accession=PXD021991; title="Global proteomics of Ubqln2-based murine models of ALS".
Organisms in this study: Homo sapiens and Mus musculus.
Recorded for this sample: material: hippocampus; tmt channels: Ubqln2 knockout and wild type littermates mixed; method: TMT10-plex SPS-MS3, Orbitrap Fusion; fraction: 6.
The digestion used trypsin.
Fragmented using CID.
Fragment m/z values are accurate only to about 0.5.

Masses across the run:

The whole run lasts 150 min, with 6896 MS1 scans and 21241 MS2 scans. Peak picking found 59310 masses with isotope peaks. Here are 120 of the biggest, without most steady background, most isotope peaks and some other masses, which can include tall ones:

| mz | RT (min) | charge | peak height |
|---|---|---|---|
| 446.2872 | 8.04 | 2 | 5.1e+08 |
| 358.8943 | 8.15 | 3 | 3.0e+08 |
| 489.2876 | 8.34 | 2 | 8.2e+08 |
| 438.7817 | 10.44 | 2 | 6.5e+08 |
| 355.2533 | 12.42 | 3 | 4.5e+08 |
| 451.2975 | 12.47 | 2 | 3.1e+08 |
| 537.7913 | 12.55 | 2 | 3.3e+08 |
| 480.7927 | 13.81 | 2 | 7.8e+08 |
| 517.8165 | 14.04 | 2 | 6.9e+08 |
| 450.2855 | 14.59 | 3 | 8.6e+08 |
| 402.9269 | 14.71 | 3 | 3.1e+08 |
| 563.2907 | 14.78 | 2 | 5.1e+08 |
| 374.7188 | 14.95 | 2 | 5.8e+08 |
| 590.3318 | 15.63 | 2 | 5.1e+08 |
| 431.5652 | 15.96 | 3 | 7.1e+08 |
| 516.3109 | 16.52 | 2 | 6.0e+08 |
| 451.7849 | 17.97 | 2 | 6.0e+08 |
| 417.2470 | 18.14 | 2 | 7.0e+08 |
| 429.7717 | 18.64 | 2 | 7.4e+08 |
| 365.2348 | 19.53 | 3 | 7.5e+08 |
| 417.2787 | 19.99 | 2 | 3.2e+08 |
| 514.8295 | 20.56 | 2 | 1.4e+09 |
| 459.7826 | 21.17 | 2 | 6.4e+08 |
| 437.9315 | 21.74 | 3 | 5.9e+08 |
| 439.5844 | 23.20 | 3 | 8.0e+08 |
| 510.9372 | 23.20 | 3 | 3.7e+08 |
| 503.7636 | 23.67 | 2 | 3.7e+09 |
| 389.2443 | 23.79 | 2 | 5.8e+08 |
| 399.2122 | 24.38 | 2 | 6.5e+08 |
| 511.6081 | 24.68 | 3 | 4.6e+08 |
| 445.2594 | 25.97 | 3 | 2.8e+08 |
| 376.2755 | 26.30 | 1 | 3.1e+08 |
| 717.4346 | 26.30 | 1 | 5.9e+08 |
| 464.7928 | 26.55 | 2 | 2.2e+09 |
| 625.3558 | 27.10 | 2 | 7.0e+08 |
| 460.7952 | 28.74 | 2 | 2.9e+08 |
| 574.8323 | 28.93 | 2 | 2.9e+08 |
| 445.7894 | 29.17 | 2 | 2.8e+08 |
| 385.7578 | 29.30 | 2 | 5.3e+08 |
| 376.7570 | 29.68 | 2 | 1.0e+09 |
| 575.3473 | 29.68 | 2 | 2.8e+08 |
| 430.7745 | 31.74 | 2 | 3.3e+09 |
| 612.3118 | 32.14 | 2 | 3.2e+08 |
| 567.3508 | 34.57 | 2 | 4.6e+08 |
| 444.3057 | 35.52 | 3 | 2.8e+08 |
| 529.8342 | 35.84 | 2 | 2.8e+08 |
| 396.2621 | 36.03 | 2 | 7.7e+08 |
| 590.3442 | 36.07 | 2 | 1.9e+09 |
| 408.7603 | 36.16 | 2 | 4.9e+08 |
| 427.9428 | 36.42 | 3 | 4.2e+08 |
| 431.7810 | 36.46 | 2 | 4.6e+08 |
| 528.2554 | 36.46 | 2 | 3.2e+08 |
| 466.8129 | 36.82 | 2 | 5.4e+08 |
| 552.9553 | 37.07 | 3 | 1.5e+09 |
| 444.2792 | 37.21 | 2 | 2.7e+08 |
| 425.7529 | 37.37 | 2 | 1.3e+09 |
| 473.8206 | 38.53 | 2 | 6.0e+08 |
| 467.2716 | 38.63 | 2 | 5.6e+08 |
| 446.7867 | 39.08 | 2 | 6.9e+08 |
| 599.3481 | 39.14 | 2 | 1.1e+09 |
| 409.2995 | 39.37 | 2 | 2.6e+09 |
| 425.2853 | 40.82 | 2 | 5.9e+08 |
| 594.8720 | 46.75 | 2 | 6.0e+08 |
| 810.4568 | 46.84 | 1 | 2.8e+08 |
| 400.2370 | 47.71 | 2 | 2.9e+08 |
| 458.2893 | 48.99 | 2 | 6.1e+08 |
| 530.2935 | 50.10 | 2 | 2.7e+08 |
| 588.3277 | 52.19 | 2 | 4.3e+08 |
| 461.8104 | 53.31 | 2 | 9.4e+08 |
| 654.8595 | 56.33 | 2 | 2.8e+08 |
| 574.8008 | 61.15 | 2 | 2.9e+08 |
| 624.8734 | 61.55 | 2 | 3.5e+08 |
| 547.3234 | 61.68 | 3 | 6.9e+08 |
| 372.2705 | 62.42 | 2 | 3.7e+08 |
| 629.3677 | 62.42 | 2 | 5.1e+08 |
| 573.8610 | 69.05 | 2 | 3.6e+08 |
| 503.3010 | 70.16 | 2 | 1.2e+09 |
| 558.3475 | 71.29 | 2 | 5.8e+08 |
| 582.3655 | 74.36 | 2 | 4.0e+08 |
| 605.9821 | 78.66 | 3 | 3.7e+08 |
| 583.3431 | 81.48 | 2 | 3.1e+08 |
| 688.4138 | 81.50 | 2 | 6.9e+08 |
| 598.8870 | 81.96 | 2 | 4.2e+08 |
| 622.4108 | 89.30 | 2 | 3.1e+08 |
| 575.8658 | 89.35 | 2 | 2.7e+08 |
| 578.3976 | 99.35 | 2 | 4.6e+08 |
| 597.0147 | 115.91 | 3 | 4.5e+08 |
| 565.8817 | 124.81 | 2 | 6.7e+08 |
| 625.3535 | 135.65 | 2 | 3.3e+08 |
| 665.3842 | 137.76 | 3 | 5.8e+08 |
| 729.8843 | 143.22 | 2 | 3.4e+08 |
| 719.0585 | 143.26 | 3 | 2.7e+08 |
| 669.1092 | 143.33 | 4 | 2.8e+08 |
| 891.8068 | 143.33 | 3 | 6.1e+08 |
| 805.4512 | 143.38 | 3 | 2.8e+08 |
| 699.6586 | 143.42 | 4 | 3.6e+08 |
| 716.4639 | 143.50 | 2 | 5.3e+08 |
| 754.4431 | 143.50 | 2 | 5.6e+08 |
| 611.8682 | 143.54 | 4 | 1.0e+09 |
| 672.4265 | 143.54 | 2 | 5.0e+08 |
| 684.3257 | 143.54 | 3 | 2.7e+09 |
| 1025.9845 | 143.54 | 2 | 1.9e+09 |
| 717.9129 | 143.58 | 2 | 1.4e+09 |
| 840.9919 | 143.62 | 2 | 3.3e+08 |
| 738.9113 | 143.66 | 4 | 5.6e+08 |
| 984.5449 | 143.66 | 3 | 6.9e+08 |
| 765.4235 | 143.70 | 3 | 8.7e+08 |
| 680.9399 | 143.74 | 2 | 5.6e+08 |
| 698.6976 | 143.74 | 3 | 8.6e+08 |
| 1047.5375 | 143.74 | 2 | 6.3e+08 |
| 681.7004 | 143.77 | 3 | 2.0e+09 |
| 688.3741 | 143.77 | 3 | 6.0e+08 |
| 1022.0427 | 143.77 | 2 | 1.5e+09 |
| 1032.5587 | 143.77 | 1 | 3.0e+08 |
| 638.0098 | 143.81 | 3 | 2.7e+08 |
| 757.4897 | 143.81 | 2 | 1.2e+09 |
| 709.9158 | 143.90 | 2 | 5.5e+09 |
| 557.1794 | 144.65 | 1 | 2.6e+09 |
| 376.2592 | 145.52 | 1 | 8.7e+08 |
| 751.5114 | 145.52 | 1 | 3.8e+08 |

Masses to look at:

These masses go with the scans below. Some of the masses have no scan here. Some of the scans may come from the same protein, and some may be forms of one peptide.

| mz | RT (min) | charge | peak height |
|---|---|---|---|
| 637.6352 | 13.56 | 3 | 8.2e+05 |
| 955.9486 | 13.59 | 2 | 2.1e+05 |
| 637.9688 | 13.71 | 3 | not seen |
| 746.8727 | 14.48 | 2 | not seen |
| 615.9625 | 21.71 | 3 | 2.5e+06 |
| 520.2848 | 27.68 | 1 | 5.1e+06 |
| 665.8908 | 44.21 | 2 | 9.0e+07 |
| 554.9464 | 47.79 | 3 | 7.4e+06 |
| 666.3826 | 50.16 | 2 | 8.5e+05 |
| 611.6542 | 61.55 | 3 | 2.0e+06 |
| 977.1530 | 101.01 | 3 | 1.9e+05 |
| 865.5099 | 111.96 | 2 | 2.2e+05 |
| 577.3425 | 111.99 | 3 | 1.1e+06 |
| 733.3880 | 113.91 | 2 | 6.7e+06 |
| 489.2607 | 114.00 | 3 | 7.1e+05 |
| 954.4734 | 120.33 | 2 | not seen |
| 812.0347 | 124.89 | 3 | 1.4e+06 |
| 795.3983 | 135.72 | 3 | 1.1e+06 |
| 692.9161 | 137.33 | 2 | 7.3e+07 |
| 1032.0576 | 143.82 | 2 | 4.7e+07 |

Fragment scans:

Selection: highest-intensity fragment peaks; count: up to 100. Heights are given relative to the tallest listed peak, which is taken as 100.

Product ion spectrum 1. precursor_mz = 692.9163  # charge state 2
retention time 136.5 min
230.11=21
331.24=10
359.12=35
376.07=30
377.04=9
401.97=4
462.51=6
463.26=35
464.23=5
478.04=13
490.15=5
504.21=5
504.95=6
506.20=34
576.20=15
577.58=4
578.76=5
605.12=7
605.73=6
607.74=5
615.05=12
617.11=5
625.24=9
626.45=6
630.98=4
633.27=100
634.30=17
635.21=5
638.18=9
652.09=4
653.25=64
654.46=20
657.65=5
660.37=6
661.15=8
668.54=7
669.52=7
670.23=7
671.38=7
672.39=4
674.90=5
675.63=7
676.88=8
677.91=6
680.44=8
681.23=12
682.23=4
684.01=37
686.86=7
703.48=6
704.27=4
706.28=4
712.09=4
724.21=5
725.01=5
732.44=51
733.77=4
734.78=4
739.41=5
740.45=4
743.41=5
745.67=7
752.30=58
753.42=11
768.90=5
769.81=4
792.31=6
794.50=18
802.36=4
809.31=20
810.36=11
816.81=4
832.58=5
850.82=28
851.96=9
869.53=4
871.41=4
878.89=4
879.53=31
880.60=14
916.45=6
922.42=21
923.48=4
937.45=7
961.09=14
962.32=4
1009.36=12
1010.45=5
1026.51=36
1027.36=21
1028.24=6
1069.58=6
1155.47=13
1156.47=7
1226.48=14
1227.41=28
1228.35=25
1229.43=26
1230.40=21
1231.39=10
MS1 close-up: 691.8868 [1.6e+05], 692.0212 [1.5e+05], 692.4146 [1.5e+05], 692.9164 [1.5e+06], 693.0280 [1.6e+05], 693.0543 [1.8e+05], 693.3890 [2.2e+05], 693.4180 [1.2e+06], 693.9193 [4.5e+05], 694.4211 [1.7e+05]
Annotated peaks: 376.07 = y1, 463.26 = y2, 576.20 = y3, 633.27 = y4, 732.44 = y5, 879.53 = y6, 1026.51 = y7, 359.12 = b1, 506.20 = b2, 653.25 = b3, 752.30 = b4, 809.31 = b5, 922.42 = b6, 1009.36 = b7, 331.24 = a1, 625.24 = a3, 684.01 = precursor-H2O(2+), 377.04 = y1 M+1, 464.23 = y2 M+1, 634.30 = y4 M+1, 753.42 = b4 M+1, 810.36 = b5 M+1, 880.60 = y6 M+1, 923.48 = b6 M+1, 1010.45 = b7 M+1, 1027.36 = y7 M+1
Call: [TMT6plex]-EFFVGLSK[TMT6plex] (confidence 0.99)

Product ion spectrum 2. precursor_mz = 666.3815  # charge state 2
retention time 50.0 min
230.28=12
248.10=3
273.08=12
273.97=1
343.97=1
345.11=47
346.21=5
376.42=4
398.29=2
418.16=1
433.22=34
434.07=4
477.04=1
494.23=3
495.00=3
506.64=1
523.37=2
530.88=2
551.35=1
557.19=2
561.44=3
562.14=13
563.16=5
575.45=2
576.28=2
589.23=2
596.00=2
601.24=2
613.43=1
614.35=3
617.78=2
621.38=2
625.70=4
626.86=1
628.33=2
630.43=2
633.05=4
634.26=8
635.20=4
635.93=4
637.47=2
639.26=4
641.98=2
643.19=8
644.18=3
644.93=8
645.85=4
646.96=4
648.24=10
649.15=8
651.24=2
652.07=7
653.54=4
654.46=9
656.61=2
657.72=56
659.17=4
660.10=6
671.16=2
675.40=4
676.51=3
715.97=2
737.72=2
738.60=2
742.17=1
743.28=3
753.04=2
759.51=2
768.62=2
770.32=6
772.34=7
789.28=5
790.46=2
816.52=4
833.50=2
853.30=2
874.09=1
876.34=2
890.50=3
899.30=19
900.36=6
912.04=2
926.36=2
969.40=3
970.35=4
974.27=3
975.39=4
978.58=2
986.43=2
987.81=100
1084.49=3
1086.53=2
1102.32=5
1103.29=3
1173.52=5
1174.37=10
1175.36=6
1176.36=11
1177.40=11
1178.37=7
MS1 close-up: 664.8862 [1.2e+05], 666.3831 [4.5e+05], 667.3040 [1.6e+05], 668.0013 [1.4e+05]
Annotated peaks: 433.22 = y2, 562.14 = y3, 675.40 = y4, 789.28 = y5, 890.50 = y6, 987.81 = y7, 345.11 = b1, 770.32 = b5, 899.30 = b6, 772.34 = y5-NH3, 969.40 = y7-H2O, 639.26 = b4-H2O, 657.72 = precursor-H2O(2+), 434.07 = y2 M+1, 563.16 = y3 M+1, 790.46 = y5 M+1, 900.36 = b6 M+1
Call: [TMT6plex]-DPTNLQ[Deamidated]GK[TMT6plex] (confidence 0.98)

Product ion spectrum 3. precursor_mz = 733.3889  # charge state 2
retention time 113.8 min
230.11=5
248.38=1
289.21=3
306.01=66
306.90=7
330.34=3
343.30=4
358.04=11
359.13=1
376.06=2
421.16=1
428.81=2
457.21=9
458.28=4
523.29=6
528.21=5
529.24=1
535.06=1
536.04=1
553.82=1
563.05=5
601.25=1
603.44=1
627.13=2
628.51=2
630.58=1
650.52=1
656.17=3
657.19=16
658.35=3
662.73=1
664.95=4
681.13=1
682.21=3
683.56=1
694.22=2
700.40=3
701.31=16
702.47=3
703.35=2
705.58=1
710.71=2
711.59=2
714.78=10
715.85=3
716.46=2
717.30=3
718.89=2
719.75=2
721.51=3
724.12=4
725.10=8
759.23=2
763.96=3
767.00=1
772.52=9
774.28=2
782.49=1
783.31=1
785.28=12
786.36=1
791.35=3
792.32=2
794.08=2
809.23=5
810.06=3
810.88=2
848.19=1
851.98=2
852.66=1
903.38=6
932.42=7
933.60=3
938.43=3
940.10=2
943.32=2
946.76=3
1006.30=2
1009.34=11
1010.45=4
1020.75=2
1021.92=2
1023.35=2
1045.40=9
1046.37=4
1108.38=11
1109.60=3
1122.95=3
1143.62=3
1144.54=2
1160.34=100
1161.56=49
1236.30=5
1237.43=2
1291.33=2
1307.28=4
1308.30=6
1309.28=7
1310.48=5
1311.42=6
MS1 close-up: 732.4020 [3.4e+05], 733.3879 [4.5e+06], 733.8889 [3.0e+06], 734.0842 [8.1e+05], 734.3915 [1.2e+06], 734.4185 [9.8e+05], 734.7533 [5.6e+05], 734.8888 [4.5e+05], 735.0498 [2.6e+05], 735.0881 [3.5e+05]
Annotated peaks: 306.01 = y2, 809.23 = y6, 938.43 = y7, 1009.34 = y8, 1108.38 = y9, 358.04 = b1, 457.21 = b2, 528.21 = b3, 657.19 = b4, 785.28 = b5, 932.42 = b6, 1045.40 = b7, 1160.34 = b8, 725.10 = precursor-NH3(2+), 359.13 = b1 M+1, 458.28 = b2 M+1, 529.24 = b3 M+1, 658.35 = b4 M+1, 786.36 = b5 M+1, 810.06 = y6 M+1, 933.60 = b6 M+1, 1010.45 = y8 M+1, 1046.37 = b7 M+1
Call: [TMT6plex]-QVAEQFLN[Deamidated]MR (confidence 0.99)

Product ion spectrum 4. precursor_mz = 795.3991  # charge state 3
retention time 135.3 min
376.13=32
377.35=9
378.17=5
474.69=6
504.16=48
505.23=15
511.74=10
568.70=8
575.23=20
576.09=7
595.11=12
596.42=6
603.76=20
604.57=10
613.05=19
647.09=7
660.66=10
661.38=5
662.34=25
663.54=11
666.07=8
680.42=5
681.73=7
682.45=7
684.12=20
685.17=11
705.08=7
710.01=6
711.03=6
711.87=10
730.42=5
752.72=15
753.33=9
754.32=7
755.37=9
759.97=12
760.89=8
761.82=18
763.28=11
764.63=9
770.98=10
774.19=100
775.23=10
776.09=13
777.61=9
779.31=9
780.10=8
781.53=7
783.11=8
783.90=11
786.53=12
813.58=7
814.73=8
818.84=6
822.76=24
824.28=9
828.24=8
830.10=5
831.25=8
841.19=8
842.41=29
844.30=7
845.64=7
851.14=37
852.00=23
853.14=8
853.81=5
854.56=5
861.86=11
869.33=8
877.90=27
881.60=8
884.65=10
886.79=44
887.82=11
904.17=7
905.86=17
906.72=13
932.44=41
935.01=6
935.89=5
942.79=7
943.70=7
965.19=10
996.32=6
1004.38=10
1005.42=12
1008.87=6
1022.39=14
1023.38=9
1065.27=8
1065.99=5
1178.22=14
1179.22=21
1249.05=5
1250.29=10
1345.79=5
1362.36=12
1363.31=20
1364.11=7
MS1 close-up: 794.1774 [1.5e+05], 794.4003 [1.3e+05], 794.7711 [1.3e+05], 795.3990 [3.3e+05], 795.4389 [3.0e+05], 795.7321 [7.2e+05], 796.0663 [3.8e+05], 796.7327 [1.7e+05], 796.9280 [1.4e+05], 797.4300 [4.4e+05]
Annotated peaks: 376.13 = y1, 504.16 = y2, 575.23 = y3, 662.34 = y4, 1022.39 = y8, 511.74 = y8(2+), 603.76 = y10(2+), 774.19 = y13(2+), 851.14 = y15(2+), 886.79 = y16(2+), 613.05 = b5, 684.12 = b6, 1065.27 = b10, 681.73 = b13(2+), 861.86 = b17(2+), 1004.38 = y8-H2O, 595.11 = b5-H2O, 666.07 = b6-H2O, 1005.42 = y8-NH3 or b20(2+), 505.23 = y2 M+1, 576.09 = y3 M+1, 685.17 = b6 M+1, 1023.38 = y8 M+1
Call: SFC[Carbamidomethyl]SMAGPNLIAIGSSESAQK[TMT6plex] (confidence 0.99)

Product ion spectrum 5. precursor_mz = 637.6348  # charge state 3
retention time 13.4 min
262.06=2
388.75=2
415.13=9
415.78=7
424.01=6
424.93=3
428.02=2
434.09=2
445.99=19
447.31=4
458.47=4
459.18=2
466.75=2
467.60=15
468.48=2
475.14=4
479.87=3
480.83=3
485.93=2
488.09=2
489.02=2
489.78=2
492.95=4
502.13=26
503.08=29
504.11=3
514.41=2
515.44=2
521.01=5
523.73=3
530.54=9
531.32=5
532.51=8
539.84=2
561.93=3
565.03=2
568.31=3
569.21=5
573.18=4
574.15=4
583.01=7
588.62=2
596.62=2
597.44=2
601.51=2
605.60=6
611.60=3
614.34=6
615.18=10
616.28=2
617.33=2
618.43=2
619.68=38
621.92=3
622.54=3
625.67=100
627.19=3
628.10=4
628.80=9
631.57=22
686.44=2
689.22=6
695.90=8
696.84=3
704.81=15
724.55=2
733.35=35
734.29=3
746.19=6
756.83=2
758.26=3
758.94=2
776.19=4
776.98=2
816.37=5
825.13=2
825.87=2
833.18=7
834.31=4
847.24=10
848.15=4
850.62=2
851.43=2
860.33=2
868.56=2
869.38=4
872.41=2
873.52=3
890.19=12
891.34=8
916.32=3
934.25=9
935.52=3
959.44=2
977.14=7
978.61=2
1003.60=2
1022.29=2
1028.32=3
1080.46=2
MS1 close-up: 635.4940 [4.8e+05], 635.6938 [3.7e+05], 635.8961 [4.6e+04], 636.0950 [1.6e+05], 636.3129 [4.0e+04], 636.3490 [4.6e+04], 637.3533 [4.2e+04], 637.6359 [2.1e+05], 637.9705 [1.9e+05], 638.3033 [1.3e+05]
Annotated peaks: 262.06 = y2, 503.08 = y5, 746.19 = y7, 833.18 = y8, 890.19 = y9, 532.51 = y11(2+), 611.60 = y13(2+), 689.22 = b5, 776.19 = b6, 847.24 = b7, 934.25 = b8, 467.60 = b8(2+), 704.81 = b13(2+), 733.35 = b14(2+), 428.02 = y4-H2O, 916.32 = b8-H2O, 502.13 = b9-H2O(2+), 530.54 = b10-H2O(2+), 695.90 = b13-H2O(2+), 445.99 = y4 or y9(2+), 504.11 = y5 M+1, 834.31 = y8 M+1, 848.15 = b7 M+1, 891.34 = y9 M+1
Call: [TMT6plex]-VSDSASASSGSDQGPSSR (confidence 0.99)

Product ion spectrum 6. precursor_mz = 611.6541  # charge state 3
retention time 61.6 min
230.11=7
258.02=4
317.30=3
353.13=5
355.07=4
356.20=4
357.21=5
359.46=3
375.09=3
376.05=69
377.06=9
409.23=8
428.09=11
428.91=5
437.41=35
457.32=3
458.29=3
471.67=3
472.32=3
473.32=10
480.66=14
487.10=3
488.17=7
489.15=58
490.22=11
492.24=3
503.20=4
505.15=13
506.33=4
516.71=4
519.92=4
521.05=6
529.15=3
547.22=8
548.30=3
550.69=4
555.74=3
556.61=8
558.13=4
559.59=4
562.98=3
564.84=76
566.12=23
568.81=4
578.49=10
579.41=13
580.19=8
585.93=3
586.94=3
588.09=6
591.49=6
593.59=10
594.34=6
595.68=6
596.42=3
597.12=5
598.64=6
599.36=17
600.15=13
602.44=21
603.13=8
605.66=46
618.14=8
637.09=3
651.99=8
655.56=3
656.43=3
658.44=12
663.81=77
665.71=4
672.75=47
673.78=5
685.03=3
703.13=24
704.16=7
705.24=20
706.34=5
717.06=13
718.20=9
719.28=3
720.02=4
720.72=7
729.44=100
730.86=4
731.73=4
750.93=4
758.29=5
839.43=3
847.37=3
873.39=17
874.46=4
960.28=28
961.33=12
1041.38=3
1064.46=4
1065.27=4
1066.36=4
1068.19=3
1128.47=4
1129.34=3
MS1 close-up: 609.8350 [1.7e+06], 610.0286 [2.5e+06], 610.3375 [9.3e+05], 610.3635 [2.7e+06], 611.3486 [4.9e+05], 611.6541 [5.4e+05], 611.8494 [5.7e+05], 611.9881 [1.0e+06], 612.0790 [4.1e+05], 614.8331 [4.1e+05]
Annotated peaks: 376.05 = y1, 489.15 = y2, 618.14 = y3, 705.24 = y4, 873.39 = y6, 437.41 = y6(2+), 566.12 = y8(2+), 487.10 = b2, 703.13 = b4, 960.28 = b6, 480.66 = b6(2+), 564.84 = b8(2+), 672.75 = b10(2+), 729.44 = b11(2+), 758.29 = y5-H2O, 428.09 = y6-H2O(2+), 663.81 = b10-H2O(2+), 605.66 = precursor-H2O(3+), 377.06 = y1 M+1, 490.22 = y2 M+1, 704.16 = b4 M+1, 706.34 = y4 M+1, 874.46 = y6 M+1, 961.33 = b6 M+1
Call: [TMT6plex]-EQESPC[Carbamidomethyl]PASELK[TMT6plex] (confidence 0.99)

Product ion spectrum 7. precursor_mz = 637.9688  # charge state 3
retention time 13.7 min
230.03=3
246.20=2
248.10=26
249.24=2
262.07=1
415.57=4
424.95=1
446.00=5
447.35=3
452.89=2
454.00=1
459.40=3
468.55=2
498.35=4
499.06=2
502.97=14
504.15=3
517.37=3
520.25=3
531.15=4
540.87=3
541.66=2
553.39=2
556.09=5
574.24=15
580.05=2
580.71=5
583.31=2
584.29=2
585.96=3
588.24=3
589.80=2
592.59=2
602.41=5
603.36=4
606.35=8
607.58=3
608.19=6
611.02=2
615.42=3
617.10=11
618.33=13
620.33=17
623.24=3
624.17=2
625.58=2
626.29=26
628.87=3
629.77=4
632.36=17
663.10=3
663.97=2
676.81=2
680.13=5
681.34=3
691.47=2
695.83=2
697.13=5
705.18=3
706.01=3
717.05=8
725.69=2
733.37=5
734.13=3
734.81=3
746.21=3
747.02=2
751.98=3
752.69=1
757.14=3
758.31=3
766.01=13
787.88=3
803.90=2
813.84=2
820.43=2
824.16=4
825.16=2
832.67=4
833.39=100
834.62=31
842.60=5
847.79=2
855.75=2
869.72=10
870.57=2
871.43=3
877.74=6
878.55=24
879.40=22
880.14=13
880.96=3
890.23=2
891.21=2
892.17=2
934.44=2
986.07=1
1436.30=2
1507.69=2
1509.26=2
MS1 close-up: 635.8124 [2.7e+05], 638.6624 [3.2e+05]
Annotated peaks: 502.97 = y5, 746.21 = y7, 833.39 = y8, 531.15 = b3, 618.33 = b4, 733.37 = b14(2+), 574.24 = b11-H2O(2+), 504.15 = y5 M+1
Call: [TMT6plex]-VSDSASASSGSDQGPSSR as its M+1 isotope (confidence 0.98)

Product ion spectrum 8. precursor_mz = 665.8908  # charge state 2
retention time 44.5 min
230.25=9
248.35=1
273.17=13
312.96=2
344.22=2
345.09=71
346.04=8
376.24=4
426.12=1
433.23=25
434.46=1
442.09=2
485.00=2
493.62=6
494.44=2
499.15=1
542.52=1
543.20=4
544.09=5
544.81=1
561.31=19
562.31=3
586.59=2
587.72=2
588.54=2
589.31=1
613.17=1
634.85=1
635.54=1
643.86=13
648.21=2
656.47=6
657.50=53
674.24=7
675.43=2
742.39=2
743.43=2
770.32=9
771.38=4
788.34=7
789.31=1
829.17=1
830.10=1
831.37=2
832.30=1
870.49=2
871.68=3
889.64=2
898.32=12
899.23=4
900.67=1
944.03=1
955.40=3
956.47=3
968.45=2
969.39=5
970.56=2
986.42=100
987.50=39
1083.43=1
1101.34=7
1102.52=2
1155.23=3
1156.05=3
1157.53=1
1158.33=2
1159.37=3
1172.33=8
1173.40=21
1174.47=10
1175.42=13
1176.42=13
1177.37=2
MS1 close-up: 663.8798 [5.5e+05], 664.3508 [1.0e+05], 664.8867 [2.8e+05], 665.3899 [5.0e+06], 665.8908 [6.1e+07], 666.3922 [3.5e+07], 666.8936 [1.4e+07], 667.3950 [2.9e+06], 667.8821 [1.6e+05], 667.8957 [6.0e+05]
Against scan 2, this peptide measures about 0.98 Da lighter. Recurring here: scan 2's b1, b5 and y2.
Annotated peaks: 376.24 = y1, 433.23 = y2, 561.31 = y3, 674.24 = y4, 788.34 = y5, 986.42 = y7, 345.09 = b1, 770.32 = b5, 898.32 = b6, 955.40 = b7, 968.45 = y7-H2O, 969.39 = y7-NH3, 742.39 = a5, 562.31 = y3 M+1, 675.43 = y4 M+1, 789.31 = y5 M+1, 899.23 = b6 M+1, 970.56 = y7-NH3 M+1, 987.50 = y7 M+1
Call: [TMT6plex]-DPTNLQGK[TMT6plex] (confidence 0.80); else [TMT6plex]-DPTNIQGK[TMT6plex] (confidence 0.20)

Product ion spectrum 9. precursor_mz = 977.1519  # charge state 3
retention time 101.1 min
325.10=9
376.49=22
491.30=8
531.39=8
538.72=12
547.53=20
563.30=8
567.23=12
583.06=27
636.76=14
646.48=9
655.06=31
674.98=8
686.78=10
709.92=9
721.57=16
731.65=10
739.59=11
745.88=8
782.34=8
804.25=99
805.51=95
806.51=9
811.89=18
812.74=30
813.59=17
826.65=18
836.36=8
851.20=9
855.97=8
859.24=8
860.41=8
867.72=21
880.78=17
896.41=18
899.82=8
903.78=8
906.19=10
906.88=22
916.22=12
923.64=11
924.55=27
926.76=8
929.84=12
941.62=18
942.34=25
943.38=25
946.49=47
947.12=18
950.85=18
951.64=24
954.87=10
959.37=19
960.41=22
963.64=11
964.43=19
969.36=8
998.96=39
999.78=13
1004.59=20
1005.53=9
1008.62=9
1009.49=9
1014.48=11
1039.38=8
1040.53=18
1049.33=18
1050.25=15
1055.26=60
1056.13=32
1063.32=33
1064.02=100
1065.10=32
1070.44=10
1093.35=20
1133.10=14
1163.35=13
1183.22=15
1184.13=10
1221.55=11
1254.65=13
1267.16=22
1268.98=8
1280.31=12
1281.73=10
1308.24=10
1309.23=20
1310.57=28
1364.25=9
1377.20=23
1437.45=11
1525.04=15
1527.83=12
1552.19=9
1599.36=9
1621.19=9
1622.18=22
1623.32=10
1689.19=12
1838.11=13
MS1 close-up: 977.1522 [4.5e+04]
Annotated peaks: 376.49 = y1, 491.30 = y2, 804.25 = y5, 1004.59 = y7, 1525.04 = y12, 721.57 = b5, 547.53 = b8(2+), 655.06 = b10(2+), 906.19 = b15(2+), 963.64 = b16(2+), 1063.32 = b18(2+), 1268.98 = b22-H2O(2+), 1005.53 = y7 M+1
Call: [TMT6plex]-LSHPGQLMSQPSSAC[Carbamidomethyl]DSLPESDK[TMT6plex] (confidence 0.90)

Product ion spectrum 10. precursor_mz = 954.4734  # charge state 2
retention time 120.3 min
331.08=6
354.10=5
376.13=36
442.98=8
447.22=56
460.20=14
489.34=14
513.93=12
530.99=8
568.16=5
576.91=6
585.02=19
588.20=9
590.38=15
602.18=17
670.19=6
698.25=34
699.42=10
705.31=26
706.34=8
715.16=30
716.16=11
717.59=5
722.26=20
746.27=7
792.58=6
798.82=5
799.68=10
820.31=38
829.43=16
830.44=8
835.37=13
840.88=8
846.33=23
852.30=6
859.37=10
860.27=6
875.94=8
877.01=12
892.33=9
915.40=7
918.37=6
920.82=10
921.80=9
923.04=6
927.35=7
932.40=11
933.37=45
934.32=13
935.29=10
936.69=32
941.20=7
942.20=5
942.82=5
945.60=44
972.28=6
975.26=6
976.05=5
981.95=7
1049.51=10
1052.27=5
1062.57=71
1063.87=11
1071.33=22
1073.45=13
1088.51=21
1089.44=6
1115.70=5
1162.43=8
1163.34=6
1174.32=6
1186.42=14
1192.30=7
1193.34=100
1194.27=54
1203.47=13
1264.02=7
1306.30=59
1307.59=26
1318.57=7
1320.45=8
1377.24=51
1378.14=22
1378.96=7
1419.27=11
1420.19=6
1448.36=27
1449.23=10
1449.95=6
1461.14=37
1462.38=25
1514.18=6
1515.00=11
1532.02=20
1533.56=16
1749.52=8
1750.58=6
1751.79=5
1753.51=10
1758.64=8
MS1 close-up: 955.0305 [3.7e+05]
Annotated peaks: 376.13 = y1, 489.34 = y2, 590.38 = y3, 705.31 = y4, 820.31 = y5, 933.37 = y6, 1062.57 = y7, 1193.34 = y8, 1306.30 = y9, 460.20 = b4, 530.99 = b5, 602.18 = b6, 715.16 = b7, 846.33 = b8, 975.26 = b9, 1088.51 = b10, 1203.47 = b11, 1318.57 = b12, 1419.27 = b13, 915.40 = y6-H2O, 442.98 = b4-NH3, 513.93 = b5-NH3, 585.02 = b6-NH3, 698.25 = b7-NH3, 1071.33 = b10-NH3, 1186.42 = b11-NH3, 945.60 = precursor-H2O(2+), 699.42 = b7-NH3 M+1, 706.34 = y4 M+1, 716.16 = b7 M+1, 934.32 = y6 M+1, 1089.44 = b10 M+1, 1194.27 = y8 M+1, 1420.19 = b13 M+1
Call: C[Carbamidomethyl]GNQAAIMELDDTLK[TMT6plex] (confidence 0.99)

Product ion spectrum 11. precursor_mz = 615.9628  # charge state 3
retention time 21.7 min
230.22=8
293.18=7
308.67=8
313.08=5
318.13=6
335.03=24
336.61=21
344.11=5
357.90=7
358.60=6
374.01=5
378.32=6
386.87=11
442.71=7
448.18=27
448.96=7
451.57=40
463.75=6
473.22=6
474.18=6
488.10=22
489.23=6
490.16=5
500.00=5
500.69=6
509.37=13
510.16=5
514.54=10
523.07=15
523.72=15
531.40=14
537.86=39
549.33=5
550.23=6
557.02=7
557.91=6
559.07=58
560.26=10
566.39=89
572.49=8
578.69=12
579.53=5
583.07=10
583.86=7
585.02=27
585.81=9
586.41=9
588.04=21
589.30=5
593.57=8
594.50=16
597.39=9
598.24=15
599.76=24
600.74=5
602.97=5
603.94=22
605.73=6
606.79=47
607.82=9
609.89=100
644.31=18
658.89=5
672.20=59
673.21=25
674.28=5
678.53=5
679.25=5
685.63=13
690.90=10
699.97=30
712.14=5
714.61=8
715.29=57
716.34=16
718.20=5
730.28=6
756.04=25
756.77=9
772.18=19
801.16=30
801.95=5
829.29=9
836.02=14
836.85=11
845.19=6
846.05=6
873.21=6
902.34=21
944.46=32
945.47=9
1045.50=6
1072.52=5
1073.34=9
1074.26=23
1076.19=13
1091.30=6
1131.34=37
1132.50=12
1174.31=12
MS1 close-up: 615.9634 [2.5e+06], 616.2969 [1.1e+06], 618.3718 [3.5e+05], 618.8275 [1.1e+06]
Annotated peaks: 335.03 = y2, 448.18 = y3, 585.02 = y4, 672.20 = y5, 336.61 = y5(2+), 801.16 = y6, 902.34 = y7, 451.57 = y7(2+), 509.37 = y8(2+), 1074.26 = y9, 537.86 = y9(2+), 1131.34 = y10, 566.39 = y10(2+), 644.31 = y12(2+), 374.01 = b2, 488.10 = b4, 559.07 = b5, 715.29 = b7, 772.18 = b8, 386.87 = b8(2+), 829.29 = b9, 944.46 = b10, 1045.50 = b11, 523.07 = b11(2+), 1174.31 = b12, 699.97 = b14(2+), 756.77 = b15(2+), 606.79 = y11-H2O(2+), 598.24 = b6-H2O, 578.69 = b12-H2O(2+), 690.90 = b14-H2O(2+), 609.89 = precursor-H2O(3+), 489.23 = b4 M+1, 560.26 = b5 M+1, 673.21 = y5 M+1, 716.34 = b7 M+1, 945.47 = b10 M+1, 1132.50 = y10 M+1
Call: [TMT6plex]-GSGGAGVGGDTESHLC[Carbamidomethyl]R (confidence 0.99)

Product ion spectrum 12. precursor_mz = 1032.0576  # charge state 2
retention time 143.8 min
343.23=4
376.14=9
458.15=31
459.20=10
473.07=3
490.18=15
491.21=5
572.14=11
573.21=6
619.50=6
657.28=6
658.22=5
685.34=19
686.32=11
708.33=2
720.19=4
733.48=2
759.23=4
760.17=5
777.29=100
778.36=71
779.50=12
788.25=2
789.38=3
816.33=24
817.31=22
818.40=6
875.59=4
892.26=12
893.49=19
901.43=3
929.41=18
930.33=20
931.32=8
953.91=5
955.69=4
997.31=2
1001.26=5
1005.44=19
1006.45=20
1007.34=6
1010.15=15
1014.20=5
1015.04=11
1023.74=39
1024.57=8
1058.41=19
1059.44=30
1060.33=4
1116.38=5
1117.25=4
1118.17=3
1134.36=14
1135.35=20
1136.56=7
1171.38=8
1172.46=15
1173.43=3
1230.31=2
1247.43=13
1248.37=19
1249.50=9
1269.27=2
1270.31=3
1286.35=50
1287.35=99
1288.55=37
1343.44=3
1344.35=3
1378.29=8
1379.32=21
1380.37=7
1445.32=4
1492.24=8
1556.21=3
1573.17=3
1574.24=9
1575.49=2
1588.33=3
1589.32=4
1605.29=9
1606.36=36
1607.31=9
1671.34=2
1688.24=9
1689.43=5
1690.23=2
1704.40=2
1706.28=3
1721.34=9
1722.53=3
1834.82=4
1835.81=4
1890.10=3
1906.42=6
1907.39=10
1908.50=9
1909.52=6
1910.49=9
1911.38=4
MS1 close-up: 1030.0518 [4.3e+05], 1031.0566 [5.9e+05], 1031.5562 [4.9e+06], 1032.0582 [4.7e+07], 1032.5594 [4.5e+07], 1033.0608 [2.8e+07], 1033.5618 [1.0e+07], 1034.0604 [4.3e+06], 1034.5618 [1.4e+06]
Annotated peaks: 376.14 = y1, 490.18 = y2, 720.19 = y4, 777.29 = y5, 892.26 = y6, 1005.44 = y7, 1134.36 = y8, 1247.43 = y9, 343.23 = b1, 458.15 = b2, 572.14 = b3, 685.34 = b4, 816.33 = b5, 929.41 = b6, 1058.41 = b7, 1343.44 = b10, 759.23 = y5-H2O, 1116.38 = y8-H2O, 657.28 = a4, 788.25 = a5, 901.43 = a6, 1023.74 = precursor-NH3(2+), 459.20 = b2 M+1, 491.21 = y2 M+1, 686.32 = b4 M+1, 1117.25 = y8-H2O M+1, 1344.35 = b10 M+1
Call: [TMT6plex]-LDNLMLELDGTENK[TMT6plex] (confidence 0.99)

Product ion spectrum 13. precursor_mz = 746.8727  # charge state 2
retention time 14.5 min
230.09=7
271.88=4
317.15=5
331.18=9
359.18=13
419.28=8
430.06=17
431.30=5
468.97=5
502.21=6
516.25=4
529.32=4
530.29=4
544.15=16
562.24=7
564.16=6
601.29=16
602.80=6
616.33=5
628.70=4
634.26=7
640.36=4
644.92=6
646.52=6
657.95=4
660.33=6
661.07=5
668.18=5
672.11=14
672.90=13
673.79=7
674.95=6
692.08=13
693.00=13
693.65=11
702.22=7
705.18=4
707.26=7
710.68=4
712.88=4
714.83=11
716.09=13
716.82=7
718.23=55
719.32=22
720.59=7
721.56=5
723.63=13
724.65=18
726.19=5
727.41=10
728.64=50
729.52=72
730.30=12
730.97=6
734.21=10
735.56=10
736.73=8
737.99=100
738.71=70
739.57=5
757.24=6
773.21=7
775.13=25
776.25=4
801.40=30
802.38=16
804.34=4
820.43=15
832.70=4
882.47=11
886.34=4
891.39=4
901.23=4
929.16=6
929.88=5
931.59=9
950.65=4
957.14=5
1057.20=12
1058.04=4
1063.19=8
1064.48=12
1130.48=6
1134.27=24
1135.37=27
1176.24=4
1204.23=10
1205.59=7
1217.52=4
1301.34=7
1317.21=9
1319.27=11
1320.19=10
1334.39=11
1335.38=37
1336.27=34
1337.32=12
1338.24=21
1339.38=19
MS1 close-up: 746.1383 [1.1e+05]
Annotated peaks: 564.16 = y4, 692.08 = y5, 820.43 = y6, 1063.19 = y8, 1134.27 = y9, 359.18 = b1, 430.06 = b2, 544.15 = b3, 801.40 = b5, 929.16 = b6, 1057.20 = b7, 1204.23 = b8, 271.88 = y2-NH3, 1301.34 = b9-NH3, 331.18 = a1, 516.25 = a3, 773.21 = a5, 737.99 = precursor-H2O(2+), 738.71 = precursor-NH3(2+), 802.38 = b5 M+1, 1058.04 = b7 M+1
Call: [TMT6plex]-EANQ[Deamidated]QQQFNR (confidence 0.85); else [TMT6plex]-EANQQ[Deamidated]QQFNR (confidence 0.10)

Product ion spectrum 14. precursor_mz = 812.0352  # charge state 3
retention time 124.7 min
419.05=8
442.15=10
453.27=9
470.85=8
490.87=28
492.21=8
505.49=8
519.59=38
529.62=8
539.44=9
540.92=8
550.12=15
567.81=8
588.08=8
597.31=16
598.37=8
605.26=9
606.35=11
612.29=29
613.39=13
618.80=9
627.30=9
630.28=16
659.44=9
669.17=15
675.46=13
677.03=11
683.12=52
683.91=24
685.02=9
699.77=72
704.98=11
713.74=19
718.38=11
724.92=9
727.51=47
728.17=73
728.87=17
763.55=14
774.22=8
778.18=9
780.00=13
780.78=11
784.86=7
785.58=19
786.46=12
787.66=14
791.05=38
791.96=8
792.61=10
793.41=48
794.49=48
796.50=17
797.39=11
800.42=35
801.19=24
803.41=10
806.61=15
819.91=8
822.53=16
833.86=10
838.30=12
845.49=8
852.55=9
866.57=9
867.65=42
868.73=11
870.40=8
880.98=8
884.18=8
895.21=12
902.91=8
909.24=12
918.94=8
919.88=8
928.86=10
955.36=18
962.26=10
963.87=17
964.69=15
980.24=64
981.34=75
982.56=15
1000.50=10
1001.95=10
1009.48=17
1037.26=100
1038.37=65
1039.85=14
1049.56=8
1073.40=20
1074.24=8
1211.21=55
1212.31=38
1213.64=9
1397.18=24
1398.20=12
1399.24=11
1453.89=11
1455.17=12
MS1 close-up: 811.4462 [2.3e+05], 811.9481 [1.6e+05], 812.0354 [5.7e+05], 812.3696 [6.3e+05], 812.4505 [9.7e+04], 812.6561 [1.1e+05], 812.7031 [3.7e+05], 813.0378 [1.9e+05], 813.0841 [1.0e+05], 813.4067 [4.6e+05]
Annotated peaks: 683.12 = y5, 442.15 = y7(2+), 980.24 = y8, 1037.26 = y9, 519.59 = y9(2+), 902.91 = y15(2+), 630.28 = b4, 793.41 = b5, 1009.48 = b7, 1211.21 = b9, 606.35 = b9(2+), 699.77 = b10(2+), 728.17 = b11(2+), 819.91 = b13(2+), 962.26 = y8-H2O, 612.29 = y10(2+) or b4-H2O, 778.18 = y6-H2O or y13(2+), 1212.31 = b9 M+1
Call: [TMT6plex]-ESLAYSESDWGPSLDDYDR (confidence 0.99)

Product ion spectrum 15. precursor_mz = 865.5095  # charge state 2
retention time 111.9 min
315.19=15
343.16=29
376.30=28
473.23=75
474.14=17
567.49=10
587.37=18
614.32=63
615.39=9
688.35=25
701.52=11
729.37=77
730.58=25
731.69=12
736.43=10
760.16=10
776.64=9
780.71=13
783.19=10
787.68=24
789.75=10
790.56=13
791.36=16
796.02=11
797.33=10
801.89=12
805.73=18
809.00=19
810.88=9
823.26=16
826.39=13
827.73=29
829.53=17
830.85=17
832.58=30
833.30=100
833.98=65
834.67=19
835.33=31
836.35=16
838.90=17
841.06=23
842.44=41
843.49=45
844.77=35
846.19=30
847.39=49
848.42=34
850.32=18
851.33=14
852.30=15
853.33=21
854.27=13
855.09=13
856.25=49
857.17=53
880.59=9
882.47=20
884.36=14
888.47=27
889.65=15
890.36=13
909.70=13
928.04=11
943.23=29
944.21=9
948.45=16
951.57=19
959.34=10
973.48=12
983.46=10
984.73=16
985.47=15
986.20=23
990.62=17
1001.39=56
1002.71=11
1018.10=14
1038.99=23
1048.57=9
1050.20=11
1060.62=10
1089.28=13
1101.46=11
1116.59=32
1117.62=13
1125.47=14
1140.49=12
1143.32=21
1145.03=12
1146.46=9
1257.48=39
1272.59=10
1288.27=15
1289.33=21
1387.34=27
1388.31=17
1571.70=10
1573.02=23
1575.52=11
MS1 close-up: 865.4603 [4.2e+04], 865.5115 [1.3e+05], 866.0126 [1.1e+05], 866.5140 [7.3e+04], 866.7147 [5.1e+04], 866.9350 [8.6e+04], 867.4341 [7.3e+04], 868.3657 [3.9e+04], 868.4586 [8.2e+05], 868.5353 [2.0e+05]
Annotated peaks: 376.30 = y1, 473.23 = y2, 587.37 = y3, 688.35 = y4, 888.47 = y6, 1001.39 = y7, 1116.59 = y8, 343.16 = b1, 614.32 = b4, 729.37 = b5, 842.44 = b6, 1257.48 = b10, 1125.47 = b9-H2O, 315.19 = a1, 856.25 = precursor-H2O(2+), 474.14 = y2 M+1, 615.39 = b4 M+1, 889.65 = y6 M+1, 1117.62 = y8 M+1
Call: [TMT6plex]-IVGDDLTVTNPK[TMT6plex] (confidence 0.99)

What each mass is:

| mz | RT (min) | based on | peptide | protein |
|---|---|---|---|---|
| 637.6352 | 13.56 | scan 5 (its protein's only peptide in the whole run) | [TMT6plex]-VSDSASASSGSDQGPSSR | Tubgcp5 (rests on one peptide) |
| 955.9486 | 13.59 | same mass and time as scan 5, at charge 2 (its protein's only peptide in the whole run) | [TMT6plex]-VSDSASASSGSDQGPSSR | Tubgcp5 (rests on one peptide) |
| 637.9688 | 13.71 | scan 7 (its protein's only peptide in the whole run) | [TMT6plex]-VSDSASASSGSDQGPSSR as its M+1 isotope | Tubgcp5 (rests on one peptide) |
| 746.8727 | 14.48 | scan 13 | [TMT6plex]-EANQ[Deamidated]QQQFNR (site uncertain) | Sptan1 |
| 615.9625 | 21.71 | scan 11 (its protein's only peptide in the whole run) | [TMT6plex]-GSGGAGVGGDTESHLC[Carbamidomethyl]R | Cacna1i (rests on one peptide) |
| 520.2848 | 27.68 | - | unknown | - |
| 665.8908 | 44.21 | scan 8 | [TMT6plex]-DPTNLQGK[TMT6plex] (I or L uncertain) | Sptan1 (or a close relative) |
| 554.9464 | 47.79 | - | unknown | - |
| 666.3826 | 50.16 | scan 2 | [TMT6plex]-DPTNLQ[Deamidated]GK[TMT6plex] | Sptan1 (or a close relative) |
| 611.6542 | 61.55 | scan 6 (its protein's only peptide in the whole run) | [TMT6plex]-EQESPC[Carbamidomethyl]PASELK[TMT6plex] | Epg5 (rests on one peptide) |
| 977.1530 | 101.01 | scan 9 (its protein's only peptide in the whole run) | [TMT6plex]-LSHPGQLMSQPSSAC[Carbamidomethyl]DSLPESDK[TMT6plex] | Ikbkb (rests on one peptide) |
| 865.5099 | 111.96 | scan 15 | [TMT6plex]-IVGDDLTVTNPK[TMT6plex] | Eno2 (or a close relative) |
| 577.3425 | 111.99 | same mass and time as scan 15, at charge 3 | [TMT6plex]-IVGDDLTVTNPK[TMT6plex] | Eno2 (or a close relative) |
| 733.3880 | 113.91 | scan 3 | [TMT6plex]-QVAEQFLN[Deamidated]MR | Uqcrc2 |
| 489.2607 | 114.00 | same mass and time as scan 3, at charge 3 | [TMT6plex]-QVAEQFLN[Deamidated]MR | Uqcrc2 |
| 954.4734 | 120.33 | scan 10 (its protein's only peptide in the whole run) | C[Carbamidomethyl]GNQAAIMELDDTLK[TMT6plex] | Ppp2ca (or a close relative) (rests on one peptide) |
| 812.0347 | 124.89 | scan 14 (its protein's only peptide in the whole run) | [TMT6plex]-ESLAYSESDWGPSLDDYDR | Pak5 (rests on one peptide) |
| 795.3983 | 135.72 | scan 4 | SFC[Carbamidomethyl]SMAGPNLIAIGSSESAQK[TMT6plex] | Ddah1 |
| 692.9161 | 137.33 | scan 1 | [TMT6plex]-EFFVGLSK[TMT6plex] | Ddah1 (or a close relative) |
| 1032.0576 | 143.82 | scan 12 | [TMT6plex]-LDNLMLELDGTENK[TMT6plex] | Eno2 |

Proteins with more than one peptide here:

- Scans 1 and 4: 2 peptides of N(G),N(G)-dimethylarginine dimethylaminohydrolase 1 (Ddah1, Q9CWS0). These scans cover residues 137-144 and 176-196 of its 285 residues. 1 of the peptides could also come from a close relative.
- Scans 2, 8 and 13: 2 peptides of Spectrin alpha chain, non-erythrocytic 1 (Sptan1, P16546). These scans cover residues 74-81 and 676-685 of its 2472 residues. 1 of the peptides could also come from a close relative.
- Scans 12 and 15: 2 peptides of Gamma-enolase (Eno2, P17183). These scans cover residues 90-103 and 315-326 of its 434 residues. 1 of the peptides could also come from a close relative.